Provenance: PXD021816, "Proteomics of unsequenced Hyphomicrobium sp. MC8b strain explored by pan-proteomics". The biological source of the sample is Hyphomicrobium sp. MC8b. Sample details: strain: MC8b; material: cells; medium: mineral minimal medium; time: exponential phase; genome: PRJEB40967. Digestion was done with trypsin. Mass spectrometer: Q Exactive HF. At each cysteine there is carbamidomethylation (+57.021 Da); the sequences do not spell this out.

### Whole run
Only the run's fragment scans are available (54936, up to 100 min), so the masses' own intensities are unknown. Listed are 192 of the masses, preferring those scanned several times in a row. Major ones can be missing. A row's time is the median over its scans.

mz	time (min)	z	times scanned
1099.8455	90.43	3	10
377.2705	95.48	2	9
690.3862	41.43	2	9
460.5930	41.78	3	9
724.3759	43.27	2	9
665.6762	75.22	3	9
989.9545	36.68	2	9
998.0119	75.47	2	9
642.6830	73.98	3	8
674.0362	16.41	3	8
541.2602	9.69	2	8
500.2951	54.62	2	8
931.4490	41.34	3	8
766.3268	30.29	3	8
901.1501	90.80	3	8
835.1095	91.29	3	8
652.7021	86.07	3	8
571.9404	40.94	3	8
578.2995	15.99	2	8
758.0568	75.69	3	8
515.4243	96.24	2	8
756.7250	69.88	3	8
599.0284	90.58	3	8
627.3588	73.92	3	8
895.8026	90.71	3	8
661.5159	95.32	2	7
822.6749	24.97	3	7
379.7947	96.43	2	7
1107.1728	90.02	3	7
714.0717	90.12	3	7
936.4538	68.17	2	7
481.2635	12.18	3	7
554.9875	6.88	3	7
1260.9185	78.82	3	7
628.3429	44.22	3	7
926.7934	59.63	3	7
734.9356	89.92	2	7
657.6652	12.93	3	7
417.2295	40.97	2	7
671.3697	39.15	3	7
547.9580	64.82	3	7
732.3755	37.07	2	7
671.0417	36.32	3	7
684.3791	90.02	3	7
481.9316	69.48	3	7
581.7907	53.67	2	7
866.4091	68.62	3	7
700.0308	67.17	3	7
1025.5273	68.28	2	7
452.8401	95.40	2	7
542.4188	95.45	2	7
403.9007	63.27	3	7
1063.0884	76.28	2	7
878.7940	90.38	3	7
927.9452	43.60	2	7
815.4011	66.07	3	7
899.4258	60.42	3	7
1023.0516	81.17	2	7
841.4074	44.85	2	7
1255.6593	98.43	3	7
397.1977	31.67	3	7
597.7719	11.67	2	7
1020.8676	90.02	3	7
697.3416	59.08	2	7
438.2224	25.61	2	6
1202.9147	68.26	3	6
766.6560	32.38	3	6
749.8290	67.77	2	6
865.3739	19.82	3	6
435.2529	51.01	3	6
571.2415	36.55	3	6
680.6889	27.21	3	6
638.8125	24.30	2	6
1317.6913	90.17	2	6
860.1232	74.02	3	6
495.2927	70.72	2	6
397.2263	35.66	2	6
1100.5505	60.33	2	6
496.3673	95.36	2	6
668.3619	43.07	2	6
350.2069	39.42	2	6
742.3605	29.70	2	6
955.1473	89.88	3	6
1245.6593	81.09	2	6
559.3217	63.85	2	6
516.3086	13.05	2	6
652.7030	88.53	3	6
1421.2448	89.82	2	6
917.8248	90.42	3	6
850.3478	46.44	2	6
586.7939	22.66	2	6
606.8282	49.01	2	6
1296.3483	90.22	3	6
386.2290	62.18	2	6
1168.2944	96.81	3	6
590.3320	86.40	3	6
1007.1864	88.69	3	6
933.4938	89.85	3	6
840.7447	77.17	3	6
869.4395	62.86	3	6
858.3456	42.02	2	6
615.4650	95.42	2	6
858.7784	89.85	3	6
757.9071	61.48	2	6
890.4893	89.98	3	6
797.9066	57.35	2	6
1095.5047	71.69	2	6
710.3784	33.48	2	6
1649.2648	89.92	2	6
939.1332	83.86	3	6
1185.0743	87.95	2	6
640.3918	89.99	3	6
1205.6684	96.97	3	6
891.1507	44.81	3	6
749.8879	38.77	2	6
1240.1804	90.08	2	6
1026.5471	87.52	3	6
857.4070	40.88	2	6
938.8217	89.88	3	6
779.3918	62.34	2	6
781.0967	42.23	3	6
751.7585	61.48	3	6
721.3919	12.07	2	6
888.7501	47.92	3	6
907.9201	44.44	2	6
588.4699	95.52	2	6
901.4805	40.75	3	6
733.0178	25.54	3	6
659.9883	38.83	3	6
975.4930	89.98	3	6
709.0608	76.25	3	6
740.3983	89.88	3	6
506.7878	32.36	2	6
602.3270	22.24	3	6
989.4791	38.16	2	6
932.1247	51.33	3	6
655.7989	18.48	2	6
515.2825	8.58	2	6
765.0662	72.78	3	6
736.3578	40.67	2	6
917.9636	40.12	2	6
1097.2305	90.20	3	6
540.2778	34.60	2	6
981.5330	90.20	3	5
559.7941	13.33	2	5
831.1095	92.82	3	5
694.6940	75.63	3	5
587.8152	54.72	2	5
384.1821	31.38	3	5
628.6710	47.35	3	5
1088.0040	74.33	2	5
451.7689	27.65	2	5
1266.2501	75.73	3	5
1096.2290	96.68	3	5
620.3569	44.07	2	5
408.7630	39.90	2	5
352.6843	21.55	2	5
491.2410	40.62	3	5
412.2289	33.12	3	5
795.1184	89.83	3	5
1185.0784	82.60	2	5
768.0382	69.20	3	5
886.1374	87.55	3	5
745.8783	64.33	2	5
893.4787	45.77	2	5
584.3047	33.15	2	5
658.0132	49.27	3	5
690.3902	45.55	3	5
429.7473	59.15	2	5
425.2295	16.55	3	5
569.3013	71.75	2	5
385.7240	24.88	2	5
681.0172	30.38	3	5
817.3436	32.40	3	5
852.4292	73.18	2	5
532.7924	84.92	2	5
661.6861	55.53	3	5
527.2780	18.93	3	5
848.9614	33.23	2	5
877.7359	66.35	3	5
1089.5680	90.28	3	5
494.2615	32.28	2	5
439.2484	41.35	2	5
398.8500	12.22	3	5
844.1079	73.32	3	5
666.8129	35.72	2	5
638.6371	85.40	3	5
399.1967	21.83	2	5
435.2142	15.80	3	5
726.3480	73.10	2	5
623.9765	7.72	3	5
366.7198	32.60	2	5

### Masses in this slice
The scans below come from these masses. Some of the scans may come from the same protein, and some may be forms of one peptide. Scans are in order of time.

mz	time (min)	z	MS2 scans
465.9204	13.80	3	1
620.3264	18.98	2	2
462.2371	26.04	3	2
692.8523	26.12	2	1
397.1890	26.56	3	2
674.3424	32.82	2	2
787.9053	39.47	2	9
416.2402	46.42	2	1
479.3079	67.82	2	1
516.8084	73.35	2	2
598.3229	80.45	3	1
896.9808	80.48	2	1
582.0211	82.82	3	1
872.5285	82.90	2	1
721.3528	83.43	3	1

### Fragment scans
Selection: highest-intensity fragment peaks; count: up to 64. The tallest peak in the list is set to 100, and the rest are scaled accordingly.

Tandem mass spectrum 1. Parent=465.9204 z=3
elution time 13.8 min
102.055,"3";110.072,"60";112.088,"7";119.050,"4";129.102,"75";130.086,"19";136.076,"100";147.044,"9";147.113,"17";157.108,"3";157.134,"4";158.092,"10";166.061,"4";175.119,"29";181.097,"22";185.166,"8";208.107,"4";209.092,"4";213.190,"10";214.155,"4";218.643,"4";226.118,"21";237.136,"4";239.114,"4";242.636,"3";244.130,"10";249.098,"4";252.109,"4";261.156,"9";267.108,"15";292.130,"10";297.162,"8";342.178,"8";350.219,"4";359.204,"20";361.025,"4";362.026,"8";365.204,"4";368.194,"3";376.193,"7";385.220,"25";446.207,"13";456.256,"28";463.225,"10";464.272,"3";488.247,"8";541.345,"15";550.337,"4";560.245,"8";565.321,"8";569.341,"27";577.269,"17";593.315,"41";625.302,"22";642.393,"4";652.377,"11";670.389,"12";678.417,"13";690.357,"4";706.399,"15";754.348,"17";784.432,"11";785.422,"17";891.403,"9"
Top candidate: RHAVEIINSGSGR, 99%
Source protein: Phosphatidylethanolamine N-methyltransferase (HYPDE_36058, N0B774, Hyphomicrobium denitrificans)
Labelled peaks: 110.072 (Imm-H) | 593.315 (b5) | 175.119 (y1) | 577.269 (y6) | 785.422 (y8-H2O) | 706.399 (b6) | 158.092 (y1-NH3) | 463.225 (y5) | 297.162 (b5++) | 565.321 (a5) | 560.245 (y6-NH3) | 376.193 (y4) | 112.088 (Imm-R-NH3) | 690.357 (y7) | 365.204 (b3) | 157.108 (y1-H2O) | 464.272 (b4) | 102.055 (Imm-E)

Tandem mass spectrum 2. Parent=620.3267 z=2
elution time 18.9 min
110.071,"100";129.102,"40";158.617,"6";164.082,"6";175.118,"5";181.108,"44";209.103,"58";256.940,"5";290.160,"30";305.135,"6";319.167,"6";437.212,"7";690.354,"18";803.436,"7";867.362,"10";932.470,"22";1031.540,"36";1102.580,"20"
Against scan 1, the neutral mass is about 156.10 Da lighter. Shared peaks include that scan's y1 and y7. Shifted by that mass: scan 1's b3 to 209.103 (b2 here), b5 to 437.212 (b4 here).
Top candidate: HAVEIINSGSGR, 99%
Source protein: Phosphatidylethanolamine N-methyltransferase (HYPDE_36058, N0B774, Hyphomicrobium denitrificans)
Labelled peaks: 110.071 (Imm-H) | 209.103 (b2) | 181.108 (a2) | 1031.540 (y10) | 290.160 (b3-H2O) | 932.470 (y9) | 1102.580 (y11) | 690.354 (y7) | 437.212 (b4) | 803.436 (y8) | 319.167 (y3) | 175.118 (y1)

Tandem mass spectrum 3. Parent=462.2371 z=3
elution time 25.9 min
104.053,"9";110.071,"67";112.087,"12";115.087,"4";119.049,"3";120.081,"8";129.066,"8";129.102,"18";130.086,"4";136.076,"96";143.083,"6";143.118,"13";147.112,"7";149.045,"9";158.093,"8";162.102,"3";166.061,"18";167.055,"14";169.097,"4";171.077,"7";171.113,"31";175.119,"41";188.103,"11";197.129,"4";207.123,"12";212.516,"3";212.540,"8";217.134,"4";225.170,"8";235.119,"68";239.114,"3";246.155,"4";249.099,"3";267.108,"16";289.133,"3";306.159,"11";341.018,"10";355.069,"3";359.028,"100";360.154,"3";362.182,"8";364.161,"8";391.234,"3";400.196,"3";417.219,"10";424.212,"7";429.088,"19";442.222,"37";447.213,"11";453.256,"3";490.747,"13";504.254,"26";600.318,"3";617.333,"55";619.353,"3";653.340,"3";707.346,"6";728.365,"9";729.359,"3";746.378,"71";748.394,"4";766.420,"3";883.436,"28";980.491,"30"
Top candidate: LGAYPHQ(deam)LSGGQR, 99%
Source protein: Microcin C transport system ATP-binding protein (SAMN04488557_0463, A0A1I7MVI8, Hyphomicrobium facile)
Labelled peaks: 136.076 (Imm-Y) | 746.378 (y7) | 235.119 (int PH) | 110.071 (Imm-H) | 617.333 (y6) | 175.119 (y1) | 442.222 (y8++) | 171.113 (b2) | 980.491 (y9) | 883.436 (y8) | 504.254 (y5) | 267.108 (int HQ(deam)) | 490.747 (y9++) | 143.118 (a2) | 112.087 (Imm-R-NH3) | 207.123 (int PH-CO) | 417.219 (y4) | 728.365 (y7-H2O) | 158.093 (y1-NH3) | 364.161 (int PHQ(deam)) | 129.066 (int GA) | 239.114 (int HQ(deam)-CO) | 400.196 (y4-NH3)

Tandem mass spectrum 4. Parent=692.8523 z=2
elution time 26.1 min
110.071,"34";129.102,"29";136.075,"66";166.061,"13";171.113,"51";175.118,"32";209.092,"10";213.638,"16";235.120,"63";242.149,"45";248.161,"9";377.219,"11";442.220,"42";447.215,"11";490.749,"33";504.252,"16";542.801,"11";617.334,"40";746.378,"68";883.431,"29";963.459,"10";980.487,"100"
The same neutral mass as scan 3, at another charge and at about the same time. Recurring here: scan 3's y1, y5, y6, y7, y8, y8++, y9 and y9++.
Top candidate: LGAYPHQ(deam)LSGGQR, 99%
Source protein: Microcin C transport system ATP-binding protein (SAMN04488557_0463, A0A1I7MVI8, Hyphomicrobium facile)
Labelled peaks: 980.487 (y9) | 746.378 (y7) | 136.075 (Imm-Y) | 235.120 (int PH) | 171.113 (b2) | 242.149 (b3) | 442.220 (y8++) | 617.334 (y6) | 110.071 (Imm-H) | 490.749 (y9++) | 175.118 (y1) | 883.431 (y8) | 504.252 (y5) | 963.459 (y9-NH3)

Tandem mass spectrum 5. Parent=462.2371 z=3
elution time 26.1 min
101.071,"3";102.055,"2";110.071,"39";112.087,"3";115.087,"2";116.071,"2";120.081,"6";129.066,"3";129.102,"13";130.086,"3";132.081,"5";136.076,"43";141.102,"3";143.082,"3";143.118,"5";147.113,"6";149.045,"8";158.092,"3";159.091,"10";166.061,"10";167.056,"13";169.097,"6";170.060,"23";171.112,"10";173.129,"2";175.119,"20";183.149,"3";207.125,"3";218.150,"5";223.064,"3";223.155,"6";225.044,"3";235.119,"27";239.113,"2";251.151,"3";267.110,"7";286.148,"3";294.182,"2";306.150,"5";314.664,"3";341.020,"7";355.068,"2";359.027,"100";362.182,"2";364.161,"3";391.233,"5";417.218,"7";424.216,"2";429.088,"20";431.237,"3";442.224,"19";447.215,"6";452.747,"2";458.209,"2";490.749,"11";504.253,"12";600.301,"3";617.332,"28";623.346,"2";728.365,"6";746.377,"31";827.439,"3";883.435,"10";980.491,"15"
Same precursor as scan 3 and at about the same time. Recurring here: scan 3's y4, y5, y6, y7, y8, y8++, y9 and y9++.
Top candidate: LGAYPHQ(deam)LSGGQR, 99%
Source protein: Microcin C transport system ATP-binding protein (SAMN04488557_0463, A0A1I7MVI8, Hyphomicrobium facile)
Labelled peaks: 136.076 (Imm-Y) | 110.071 (Imm-H) | 746.377 (y7) | 617.332 (y6) | 235.119 (int PH) | 175.119 (y1) | 442.224 (y8++) | 980.491 (y9) | 504.253 (y5) | 490.749 (y9++) | 171.112 (b2) | 883.435 (y8) | 417.218 (y4) | 267.110 (int HQ(deam)) | 728.365 (y7-H2O) | 143.118 (a2) | 364.161 (int PHQ(deam)) | 158.092 (y1-NH3) | 207.125 (int PH-CO) | 112.087 (Imm-R-NH3) | 101.071 (Imm-Q) | 129.066 (int GA) | 286.148 (y2-NH3) | 600.301 (y6-NH3) | 239.113 (int HQ(deam)-CO)

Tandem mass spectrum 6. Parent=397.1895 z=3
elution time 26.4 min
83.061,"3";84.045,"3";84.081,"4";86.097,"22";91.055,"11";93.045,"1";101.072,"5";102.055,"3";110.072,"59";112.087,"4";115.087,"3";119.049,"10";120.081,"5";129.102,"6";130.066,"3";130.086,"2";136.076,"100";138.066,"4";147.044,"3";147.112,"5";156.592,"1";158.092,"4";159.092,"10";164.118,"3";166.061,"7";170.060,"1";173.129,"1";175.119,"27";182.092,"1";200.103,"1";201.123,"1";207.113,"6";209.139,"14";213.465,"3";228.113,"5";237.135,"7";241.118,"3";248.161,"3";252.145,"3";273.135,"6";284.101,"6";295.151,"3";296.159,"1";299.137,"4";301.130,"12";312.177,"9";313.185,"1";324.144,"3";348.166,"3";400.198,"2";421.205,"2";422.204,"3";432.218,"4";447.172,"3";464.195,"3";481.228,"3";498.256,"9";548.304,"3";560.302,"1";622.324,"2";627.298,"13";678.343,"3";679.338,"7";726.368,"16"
Top candidate: YYHVEWHR, 99%
Source protein: Uncharacterized protein (HYPDE_28078, N0BAZ6, Hyphomicrobium denitrificans)
Labelled peaks: 136.076 (Imm-Y) | 110.072 (Imm-H) | 175.119 (y1) | 726.368 (y5) | 209.139 (int HV-CO) | 627.298 (y4) | 301.130 (int YH) | 159.092 (Imm-W) | 312.177 (y2) | 498.256 (y3) | 237.135 (int HV) | 273.135 (int YH-CO) | 299.137 (a2) | 158.092 (y1-NH3) | 112.087 (Imm-R-NH3) | 432.218 (y6++) | 84.045 (Imm-E-H2O) | 241.118 (y3-NH3++) | 295.151 (y2-NH3) | 464.195 (b3) | 324.144 (int WH) | 102.055 (Imm-E) | 481.228 (y3-NH3) | 400.198 (int YHV) | 156.592 (y2++)

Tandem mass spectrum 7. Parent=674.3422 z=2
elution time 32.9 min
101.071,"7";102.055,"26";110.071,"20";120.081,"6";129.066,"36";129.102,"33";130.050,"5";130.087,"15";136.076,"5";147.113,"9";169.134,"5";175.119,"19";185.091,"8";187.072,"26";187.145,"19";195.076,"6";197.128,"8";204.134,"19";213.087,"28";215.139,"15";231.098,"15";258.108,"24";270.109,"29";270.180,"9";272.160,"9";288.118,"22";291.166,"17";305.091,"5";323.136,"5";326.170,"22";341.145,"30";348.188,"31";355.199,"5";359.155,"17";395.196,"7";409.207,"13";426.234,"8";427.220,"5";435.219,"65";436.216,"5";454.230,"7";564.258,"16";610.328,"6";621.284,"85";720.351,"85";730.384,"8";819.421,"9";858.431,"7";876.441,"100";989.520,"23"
Top candidate: AGETLGVVGESGSGK, 99%
Source protein: Microcin C transport system ATP-binding protein (SAMN04488557_0463, A0A1I7MVI8, Hyphomicrobium facile)
Labelled peaks: 876.441 (y10) | 720.351 (y8) | 621.284 (y7) | 435.219 (y5) | 129.066 (b2) | 129.102 (y1-H2O) | 348.188 (y4) | 341.145 (b4-H2O) | 270.109 (int GET-H2O) | 213.087 (int ET-H2O) | 102.055 (Imm-E) | 187.072 (int GE) | 258.108 (b3) | 989.520 (y11) | 288.118 (int GET) | 204.134 (y2) | 187.145 (int TL-CO) | 291.166 (y3) | 359.155 (b4) | 564.258 (y6) | 231.098 (int ET) | 215.139 (int TL) | 130.087 (y1-NH3) | 270.180 (int LGV) | 819.421 (y9) | 272.160 (int TLG) | 147.113 (y1) | 197.128 (int TL-H2O) | 101.071 (a2) | 858.431 (y10-H2O) | 454.230 (b5-H2O)

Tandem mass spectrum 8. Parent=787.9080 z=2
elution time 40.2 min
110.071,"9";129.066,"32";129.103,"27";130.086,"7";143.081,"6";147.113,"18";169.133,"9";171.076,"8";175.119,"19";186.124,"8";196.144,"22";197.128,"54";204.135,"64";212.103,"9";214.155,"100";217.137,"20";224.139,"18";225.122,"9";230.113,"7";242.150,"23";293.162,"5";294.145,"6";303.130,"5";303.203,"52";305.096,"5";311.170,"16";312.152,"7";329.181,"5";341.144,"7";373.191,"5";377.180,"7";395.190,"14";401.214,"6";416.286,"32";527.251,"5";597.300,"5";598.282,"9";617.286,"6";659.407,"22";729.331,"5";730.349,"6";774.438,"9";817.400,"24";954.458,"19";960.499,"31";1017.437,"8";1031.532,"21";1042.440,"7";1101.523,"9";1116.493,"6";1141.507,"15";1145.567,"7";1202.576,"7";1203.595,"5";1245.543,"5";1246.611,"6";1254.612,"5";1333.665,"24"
Top candidate: not identified

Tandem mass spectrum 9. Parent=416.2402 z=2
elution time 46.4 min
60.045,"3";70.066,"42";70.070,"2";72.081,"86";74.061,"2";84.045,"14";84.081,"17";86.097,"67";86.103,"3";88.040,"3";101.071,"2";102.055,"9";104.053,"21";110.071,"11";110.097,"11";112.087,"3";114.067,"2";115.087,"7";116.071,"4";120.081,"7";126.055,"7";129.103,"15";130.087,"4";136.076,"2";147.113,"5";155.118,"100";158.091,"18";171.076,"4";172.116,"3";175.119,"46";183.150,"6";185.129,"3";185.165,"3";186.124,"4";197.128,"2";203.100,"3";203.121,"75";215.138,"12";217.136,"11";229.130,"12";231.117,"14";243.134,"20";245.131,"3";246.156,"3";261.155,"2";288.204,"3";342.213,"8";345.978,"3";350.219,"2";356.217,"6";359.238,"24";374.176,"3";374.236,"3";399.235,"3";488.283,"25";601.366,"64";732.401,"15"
Top candidate: VMLELAR, 99%
Source protein: Phosphatidylethanolamine N-methyltransferase (HYPDE_36058, N0B774, Hyphomicrobium denitrificans)
Labelled peaks: 72.081 (Imm-V) | 203.121 (a2) | 86.097 (Imm-L/I) | 601.366 (y5) | 175.119 (y1) | 488.283 (y4) | 359.238 (y3) | 104.053 (Imm-M) | 243.134 (int LE) | 158.091 (y1-NH3) | 732.401 (y6) | 84.045 (Imm-E-H2O) | 231.117 (b2) | 229.130 (y2-NH3) | 215.138 (int LE-CO) | 217.136 (int ML-CO) | 102.055 (Imm-E) | 342.213 (y3-NH3) | 356.217 (int LEL) | 246.156 (y2) | 112.087 (Imm-R-NH3) | 185.129 (int LA) | 374.176 (int MLE) | 245.131 (int ML)

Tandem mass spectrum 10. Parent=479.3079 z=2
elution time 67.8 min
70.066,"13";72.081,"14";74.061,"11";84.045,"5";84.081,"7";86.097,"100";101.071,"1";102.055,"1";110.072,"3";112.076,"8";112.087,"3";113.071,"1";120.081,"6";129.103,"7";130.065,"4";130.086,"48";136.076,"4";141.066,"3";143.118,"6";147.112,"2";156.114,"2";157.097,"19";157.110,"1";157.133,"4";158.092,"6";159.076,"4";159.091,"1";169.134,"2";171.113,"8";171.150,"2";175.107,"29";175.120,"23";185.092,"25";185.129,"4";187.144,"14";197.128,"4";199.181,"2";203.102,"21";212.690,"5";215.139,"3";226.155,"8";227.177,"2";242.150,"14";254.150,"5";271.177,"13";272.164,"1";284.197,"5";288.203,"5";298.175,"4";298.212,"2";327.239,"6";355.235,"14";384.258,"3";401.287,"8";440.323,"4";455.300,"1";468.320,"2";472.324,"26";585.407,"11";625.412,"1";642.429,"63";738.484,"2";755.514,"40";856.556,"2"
Top candidate: TTLGLAILR, 50% or TTLGLALLR, 50%
Source protein: Microcin C transport system ATP-binding protein (SAMN04488557_0463, A0A1I7MVI8, Hyphomicrobium facile)
Labelled peaks under the best match: 86.097 (Imm-L/I) | 642.429 (y6) | 755.514 (y7) | 175.107 (a2) | 472.324 (y4) | 185.092 (b2-H2O) | 175.120 (y1) | 203.102 (b2) | 187.144 (int TL-CO) | 355.235 (int LGLA) | 242.150 (int GLA) | 271.177 (y2-NH3) | 74.061 (a1) | 585.407 (y5) | 171.113 (int LG) | 401.287 (y3) | 158.092 (y1-NH3) | 143.118 (int LG-CO) | 288.203 (y2) | 284.197 (int LGL) | 185.129 (int LA) | 298.175 (b3-H2O) | 197.128 (int TL-H2O) | 157.133 (int LA-CO) | 384.258 (y3-NH3) | 215.139 (int TL) | 112.087 (Imm-R-NH3) | 856.556 (y8) | 227.177 (int IL) | 298.212 (int LAI) | 738.484 (y7-NH3) | 199.181 (int IL-CO) | 455.300 (y4-NH3) | 157.110 (y1-H2O)

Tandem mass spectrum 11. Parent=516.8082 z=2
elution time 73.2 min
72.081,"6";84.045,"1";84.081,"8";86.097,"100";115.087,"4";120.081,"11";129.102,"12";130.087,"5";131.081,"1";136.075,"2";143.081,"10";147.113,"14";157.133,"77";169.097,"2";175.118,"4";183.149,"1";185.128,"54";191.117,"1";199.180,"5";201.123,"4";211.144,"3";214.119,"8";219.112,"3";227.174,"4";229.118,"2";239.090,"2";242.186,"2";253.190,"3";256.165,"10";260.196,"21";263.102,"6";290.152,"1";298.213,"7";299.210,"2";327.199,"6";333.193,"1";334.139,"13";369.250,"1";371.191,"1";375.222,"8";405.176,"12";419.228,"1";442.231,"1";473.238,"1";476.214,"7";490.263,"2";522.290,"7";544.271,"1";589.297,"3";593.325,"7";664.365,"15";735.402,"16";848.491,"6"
Top candidate: ALLAAAFDIK, 99%
Source protein: Microcin C transport system ATP-binding protein (SAMN04488557_0463, A0A1I7MVI8, Hyphomicrobium facile)
Labelled peaks: 86.097 (Imm-L/I) | 157.133 (a2) | 185.128 (b2) | 260.196 (y2) | 735.402 (y7) | 664.365 (y6) | 147.113 (y1) | 334.139 (int AFD) | 405.176 (int AAFD) | 129.102 (y1-H2O) | 120.081 (Imm-F) | 256.165 (int LAA) | 143.081 (int AA) | 84.081 (Imm-K-NH3) | 375.222 (y3) | 214.119 (int AAA) | 522.290 (y4) | 298.213 (b3) | 593.325 (y5) | 327.199 (int LAAA) | 848.491 (y8) | 263.102 (int FD) | 199.180 (int LL-CO) | 130.087 (y1-NH3) | 201.123 (int DI-CO) | 115.087 (int AA-CO) | 227.174 (int LL) | 219.112 (int AF) | 242.186 (y2-H2O) | 229.118 (int DI) | 191.117 (int AF-CO) | 290.152 (int AAF) | 369.250 (b4)

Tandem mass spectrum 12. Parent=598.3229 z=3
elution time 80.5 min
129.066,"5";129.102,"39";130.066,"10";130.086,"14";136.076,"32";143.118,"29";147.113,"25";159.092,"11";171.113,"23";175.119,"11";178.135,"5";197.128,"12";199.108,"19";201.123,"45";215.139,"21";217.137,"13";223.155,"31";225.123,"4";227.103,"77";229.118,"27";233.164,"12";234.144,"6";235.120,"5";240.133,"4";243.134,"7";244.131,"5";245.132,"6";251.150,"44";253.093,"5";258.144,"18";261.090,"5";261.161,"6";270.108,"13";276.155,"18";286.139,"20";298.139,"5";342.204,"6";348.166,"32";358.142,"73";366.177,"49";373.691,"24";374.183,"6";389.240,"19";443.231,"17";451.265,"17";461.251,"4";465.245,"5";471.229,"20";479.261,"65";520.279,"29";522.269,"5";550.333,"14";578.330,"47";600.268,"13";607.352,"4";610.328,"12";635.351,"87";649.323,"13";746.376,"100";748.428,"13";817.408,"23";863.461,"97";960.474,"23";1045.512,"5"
Top candidate: HLDIVGIDLAPEMLEK, 99%
Source protein: Phosphatidylethanolamine N-methyltransferase (HYPDE_36058, N0B774, Hyphomicrobium denitrificans)
Labelled peaks: 746.376 (y6) | 863.461 (b8) | 635.351 (b6) | 227.103 (int PE) | 358.142 (int PEM) | 479.261 (b4) | 366.177 (b3) | 578.330 (b5) | 201.123 (int LD-CO) | 251.150 (b2) | 129.102 (y1-H2O) | 348.166 (b3-H2O) | 223.155 (a2) | 143.118 (int GI-CO) | 520.279 (y4) | 229.118 (int LD) | 147.113 (y1) | 373.691 (y6++) | 817.408 (y7) | 171.113 (int GI) | 215.139 (int LE-CO) | 286.139 (int GID) | 471.229 (int PEML) | 389.240 (y3) | 199.108 (int PE-CO) | 258.144 (y2-H2O) | 276.155 (y2) | 451.265 (a4) | 550.333 (a5) | 130.086 (y1-NH3) | 649.323 (y5) | 600.268 (int PEMLE) | 217.137 (int ML-CO) | 748.428 (b7) | 130.066 (y2-NH3++) | 243.134 (int LE) | 342.204 (int LDI) | 245.132 (int ML) | 1045.512 (y9) | 298.139 (int APE) | 261.090 (int EM) | 240.133 (b4++) | 461.251 (b4-H2O) | 607.352 (a6) | 225.123 (int LE-H2O)

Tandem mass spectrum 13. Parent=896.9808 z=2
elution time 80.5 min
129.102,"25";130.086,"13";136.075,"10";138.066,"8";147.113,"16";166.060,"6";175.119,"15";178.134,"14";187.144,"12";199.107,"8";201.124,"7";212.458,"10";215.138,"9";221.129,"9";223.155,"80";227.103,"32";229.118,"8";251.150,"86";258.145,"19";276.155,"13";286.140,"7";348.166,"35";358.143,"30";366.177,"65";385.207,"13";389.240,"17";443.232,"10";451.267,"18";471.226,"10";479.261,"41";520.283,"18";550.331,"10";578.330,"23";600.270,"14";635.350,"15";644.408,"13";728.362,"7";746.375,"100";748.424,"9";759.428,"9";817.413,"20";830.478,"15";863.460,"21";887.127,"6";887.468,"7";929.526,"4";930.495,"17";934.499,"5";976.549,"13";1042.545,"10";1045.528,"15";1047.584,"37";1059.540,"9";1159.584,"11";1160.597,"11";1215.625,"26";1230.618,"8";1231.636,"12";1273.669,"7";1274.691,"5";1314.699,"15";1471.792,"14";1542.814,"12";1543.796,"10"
Same neutral mass as scan 12, at another charge and at about the same time. Recurring here: scan 12's b8, y1, y2, y3, y4, y6, y7 and y9.
Top candidate: HLDIVGIDLAPEMLEK, 99%
Source protein: Phosphatidylethanolamine N-methyltransferase (HYPDE_36058, N0B774, Hyphomicrobium denitrificans)
Labelled peaks: 746.375 (y6) | 251.150 (b2) | 223.155 (a2) | 366.177 (b3) | 479.261 (b4) | 1047.584 (b10) | 348.166 (b3-H2O) | 227.103 (int PE) | 358.143 (int PEM) | 1215.625 (y11) | 129.102 (y1-H2O) | 578.330 (b5) | 863.460 (b8) | 817.413 (y7) | 258.145 (y2-H2O) | 451.267 (a4) | 520.283 (y4) | 389.240 (y3) | 930.495 (y8) | 147.113 (y1) | 1045.528 (y9) | 635.350 (b6) | 1314.699 (y12) | 600.270 (int PEMLE) | 130.086 (y1-NH3) | 976.549 (b9) | 276.155 (y2) | 385.207 (int DIVG) | 1542.814 (y14) | 471.226 (int PEML) | 550.331 (a5) | 199.107 (int PE-CO) | 229.118 (int LD) | 201.124 (int LD-CO) | 286.140 (int GID) | 1273.669 (b12) | 728.362 (y6-H2O)

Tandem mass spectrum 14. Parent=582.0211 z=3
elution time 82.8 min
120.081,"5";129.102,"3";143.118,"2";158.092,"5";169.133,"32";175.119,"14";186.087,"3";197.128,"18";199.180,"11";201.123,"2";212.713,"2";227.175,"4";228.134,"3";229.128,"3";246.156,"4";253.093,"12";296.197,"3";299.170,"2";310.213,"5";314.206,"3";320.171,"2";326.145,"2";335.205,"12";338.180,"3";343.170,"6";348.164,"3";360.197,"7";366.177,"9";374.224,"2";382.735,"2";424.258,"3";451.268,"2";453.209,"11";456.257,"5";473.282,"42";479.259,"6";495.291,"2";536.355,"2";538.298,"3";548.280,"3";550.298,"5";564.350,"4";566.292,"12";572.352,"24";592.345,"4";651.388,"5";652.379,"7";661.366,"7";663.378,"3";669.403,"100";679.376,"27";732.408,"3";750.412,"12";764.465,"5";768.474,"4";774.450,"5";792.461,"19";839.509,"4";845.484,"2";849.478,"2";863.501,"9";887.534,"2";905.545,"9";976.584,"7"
Top candidate: LISIHDLLAVPVLNAR, 99%
Source protein: Magnesium transporter MgtE (SAMN04488557_0483, A0A1I7MVS8, Hyphomicrobium facile)
Labelled peaks: 669.403 (y6) | 473.282 (y4) | 169.133 (int VP-CO) | 679.376 (b6) | 572.352 (y5) | 792.461 (b7) | 197.128 (int VP) | 175.119 (y1) | 335.205 (y6++) | 253.093 (int HD) | 453.209 (int SIHD) | 199.180 (a2) | 905.545 (b8) | 366.177 (int IHD) | 652.379 (y6-NH3) | 360.197 (y3) | 976.584 (b9) | 661.366 (b6-H2O) | 479.259 (int IHDL) | 343.170 (y3-NH3) | 158.092 (y1-NH3) | 764.465 (a7) | 774.450 (b7-H2O) | 456.257 (y4-NH3) | 310.213 (int PVL) | 227.175 (b2) | 768.474 (y7) | 246.156 (y2) | 839.509 (y8) | 564.350 (b5) | 228.134 (int LN) | 314.206 (b3) | 296.197 (b3-H2O) | 229.128 (y2-NH3) | 338.180 (int SIH) | 186.087 (int NA) | 424.258 (int PVLN) | 495.291 (int PVLNA) | 201.123 (int IS) | 299.170 (int LNA) | 536.355 (a5) | 320.171 (int SIH-H2O) | 451.268 (int ISIH) | 887.534 (b8-H2O)

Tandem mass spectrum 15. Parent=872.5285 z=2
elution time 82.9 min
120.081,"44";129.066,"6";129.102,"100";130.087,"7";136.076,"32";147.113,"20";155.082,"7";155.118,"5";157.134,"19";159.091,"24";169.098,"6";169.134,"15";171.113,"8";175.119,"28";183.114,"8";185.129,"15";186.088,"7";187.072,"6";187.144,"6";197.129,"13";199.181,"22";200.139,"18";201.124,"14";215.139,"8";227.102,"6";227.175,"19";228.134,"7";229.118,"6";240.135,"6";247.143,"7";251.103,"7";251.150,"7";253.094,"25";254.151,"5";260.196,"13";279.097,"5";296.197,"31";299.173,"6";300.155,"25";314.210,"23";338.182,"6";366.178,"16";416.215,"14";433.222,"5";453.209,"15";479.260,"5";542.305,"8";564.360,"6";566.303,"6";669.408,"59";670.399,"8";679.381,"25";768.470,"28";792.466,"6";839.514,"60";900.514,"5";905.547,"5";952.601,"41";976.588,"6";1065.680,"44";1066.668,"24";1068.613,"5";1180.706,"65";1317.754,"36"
The same neutral mass as scan 14, in a different charge state and at about the same time. The peaks in common include that scan's b6, b7, b8, b9, y1, y6, y7 and y8.
Top candidate: LISIHDLLAVPVLNAR, 99%
Source protein: Magnesium transporter MgtE (SAMN04488557_0483, A0A1I7MVS8, Hyphomicrobium facile)
Labelled peaks: 1180.706 (y11) | 839.514 (y8) | 669.408 (y6) | 1065.680 (y10) | 952.601 (y9) | 1317.754 (y12) | 296.197 (b3-H2O) | 768.470 (y7) | 175.119 (y1) | 679.381 (b6) | 253.094 (int HD) | 314.210 (b3) | 199.181 (a2) | 227.175 (b2) | 157.134 (int LA-CO) | 200.139 (int LN-CO) | 366.178 (int IHD) | 185.129 (int LA) | 453.209 (int SIHD) | 169.134 (int VP-CO) | 201.124 (int IS) | 197.129 (int VP) | 171.113 (int AV) | 183.114 (int IS-H2O) | 228.134 (int LN) | 251.150 (int IH) | 186.088 (int NA) | 792.466 (b7) | 299.173 (int LNA) | 229.118 (int DL) | 338.182 (int SIH) | 564.360 (b5) | 976.588 (b9) | 905.547 (b8) | 479.260 (int IHDL)

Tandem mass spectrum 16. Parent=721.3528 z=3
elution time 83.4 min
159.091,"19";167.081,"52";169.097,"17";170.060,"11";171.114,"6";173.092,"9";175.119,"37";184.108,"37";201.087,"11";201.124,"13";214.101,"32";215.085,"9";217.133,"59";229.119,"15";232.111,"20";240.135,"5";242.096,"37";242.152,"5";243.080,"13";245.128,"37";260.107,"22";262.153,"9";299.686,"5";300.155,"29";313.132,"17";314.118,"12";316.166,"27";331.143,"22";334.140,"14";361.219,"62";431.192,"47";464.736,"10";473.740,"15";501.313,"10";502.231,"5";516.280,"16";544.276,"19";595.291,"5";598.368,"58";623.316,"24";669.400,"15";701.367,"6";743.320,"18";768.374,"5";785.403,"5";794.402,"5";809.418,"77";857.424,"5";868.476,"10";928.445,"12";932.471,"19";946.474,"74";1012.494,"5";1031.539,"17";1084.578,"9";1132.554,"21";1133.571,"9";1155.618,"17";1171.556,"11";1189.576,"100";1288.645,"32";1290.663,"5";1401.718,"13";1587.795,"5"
Top candidate: QMAPFADLVGWHSVFDVSR, 99%
Source protein: Phosphatidylethanolamine N-methyltransferase (HYPDE_36058, N0B774, Hyphomicrobium denitrificans)
Labelled peaks: 1189.576 (y10) | 809.418 (y7) | 946.474 (y8) | 361.219 (y3) | 431.192 (int PFAD) | 175.119 (y1) | 242.096 (b2-H2O) | 245.128 (y2-NH3) | 1288.645 (y11) | 300.155 (int ADL) | 316.166 (int APF) | 623.316 (y5) | 331.143 (b3) | 260.107 (b2) | 1132.554 (y9) | 232.111 (a2) | 544.276 (int PFADL) | 159.091 (Imm-W) | 743.320 (b7-H2O) | 313.132 (b3-H2O) | 169.097 (int AP) | 473.740 (y8++) | 229.119 (int DL) | 334.140 (int FAD) | 1401.718 (y12) | 201.124 (int DL-CO) | 243.080 (b2-NH3) | 314.118 (b3-NH3) | 1171.556 (y10-H2O) | 464.736 (y8-H2O++) | 262.153 (y2) | 701.367 (y12++) | 595.291 (y10++) | 794.402 (y14++) | 1012.494 (b10-H2O) | 1587.795 (y14)

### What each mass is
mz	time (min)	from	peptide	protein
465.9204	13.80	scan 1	RHAVEIINSGSGR	Phosphatidylethanolamine N-methyltransferase (N0B774)
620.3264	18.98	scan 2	HAVEIINSGSGR	Phosphatidylethanolamine N-methyltransferase (N0B774)
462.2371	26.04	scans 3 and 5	LGAYPHQ(deam)LSGGQR	Microcin C transport system ATP-binding protein (A0A1I7MVI8)
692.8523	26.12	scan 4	LGAYPHQ(deam)LSGGQR	Microcin C transport system ATP-binding protein (A0A1I7MVI8)
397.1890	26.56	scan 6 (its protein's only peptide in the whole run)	YYHVEWHR	Uncharacterized protein (N0BAZ6) (rests on one peptide)
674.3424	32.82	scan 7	AGETLGVVGESGSGK	Microcin C transport system ATP-binding protein (A0A1I7MVI8)
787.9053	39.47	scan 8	unknown	-
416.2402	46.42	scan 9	VMLELAR	Phosphatidylethanolamine N-methyltransferase (N0B774)
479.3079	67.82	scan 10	TTLGLAILR (I or L uncertain)	Microcin C transport system ATP-binding protein (A0A1I7MVI8)
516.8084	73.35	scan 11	ALLAAAFDIK	Microcin C transport system ATP-binding protein (A0A1I7MVI8)
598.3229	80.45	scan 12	HLDIVGIDLAPEMLEK	Phosphatidylethanolamine N-methyltransferase (N0B774)
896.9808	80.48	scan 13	HLDIVGIDLAPEMLEK	Phosphatidylethanolamine N-methyltransferase (N0B774)
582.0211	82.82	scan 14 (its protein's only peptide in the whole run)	LISIHDLLAVPVLNAR	Magnesium transporter MgtE (A0A1I7MVS8) (rests on one peptide)
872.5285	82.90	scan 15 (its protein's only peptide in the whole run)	LISIHDLLAVPVLNAR	Magnesium transporter MgtE (A0A1I7MVS8) (rests on one peptide)
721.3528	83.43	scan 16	QMAPFADLVGWHSVFDVSR	Phosphatidylethanolamine N-methyltransferase (N0B774)

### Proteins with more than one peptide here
- Scans 1, 2, 9, 12, 13 and 16: 5 peptides of Phosphatidylethanolamine N-methyltransferase (HYPDE_36058, N0B774, Hyphomicrobium denitrificans). These scans cover residues 63-75, 93-108, 157-163 and 190-208 of its 248 residues.
- Scans 3, 4, 5, 7, 10 and 11: 4 peptides of Microcin C transport system ATP-binding protein (SAMN04488557_0463, A0A1I7MVI8, Hyphomicrobium facile). These scans cover residues 151-163, 312-335 and 525-534 of its 543 residues.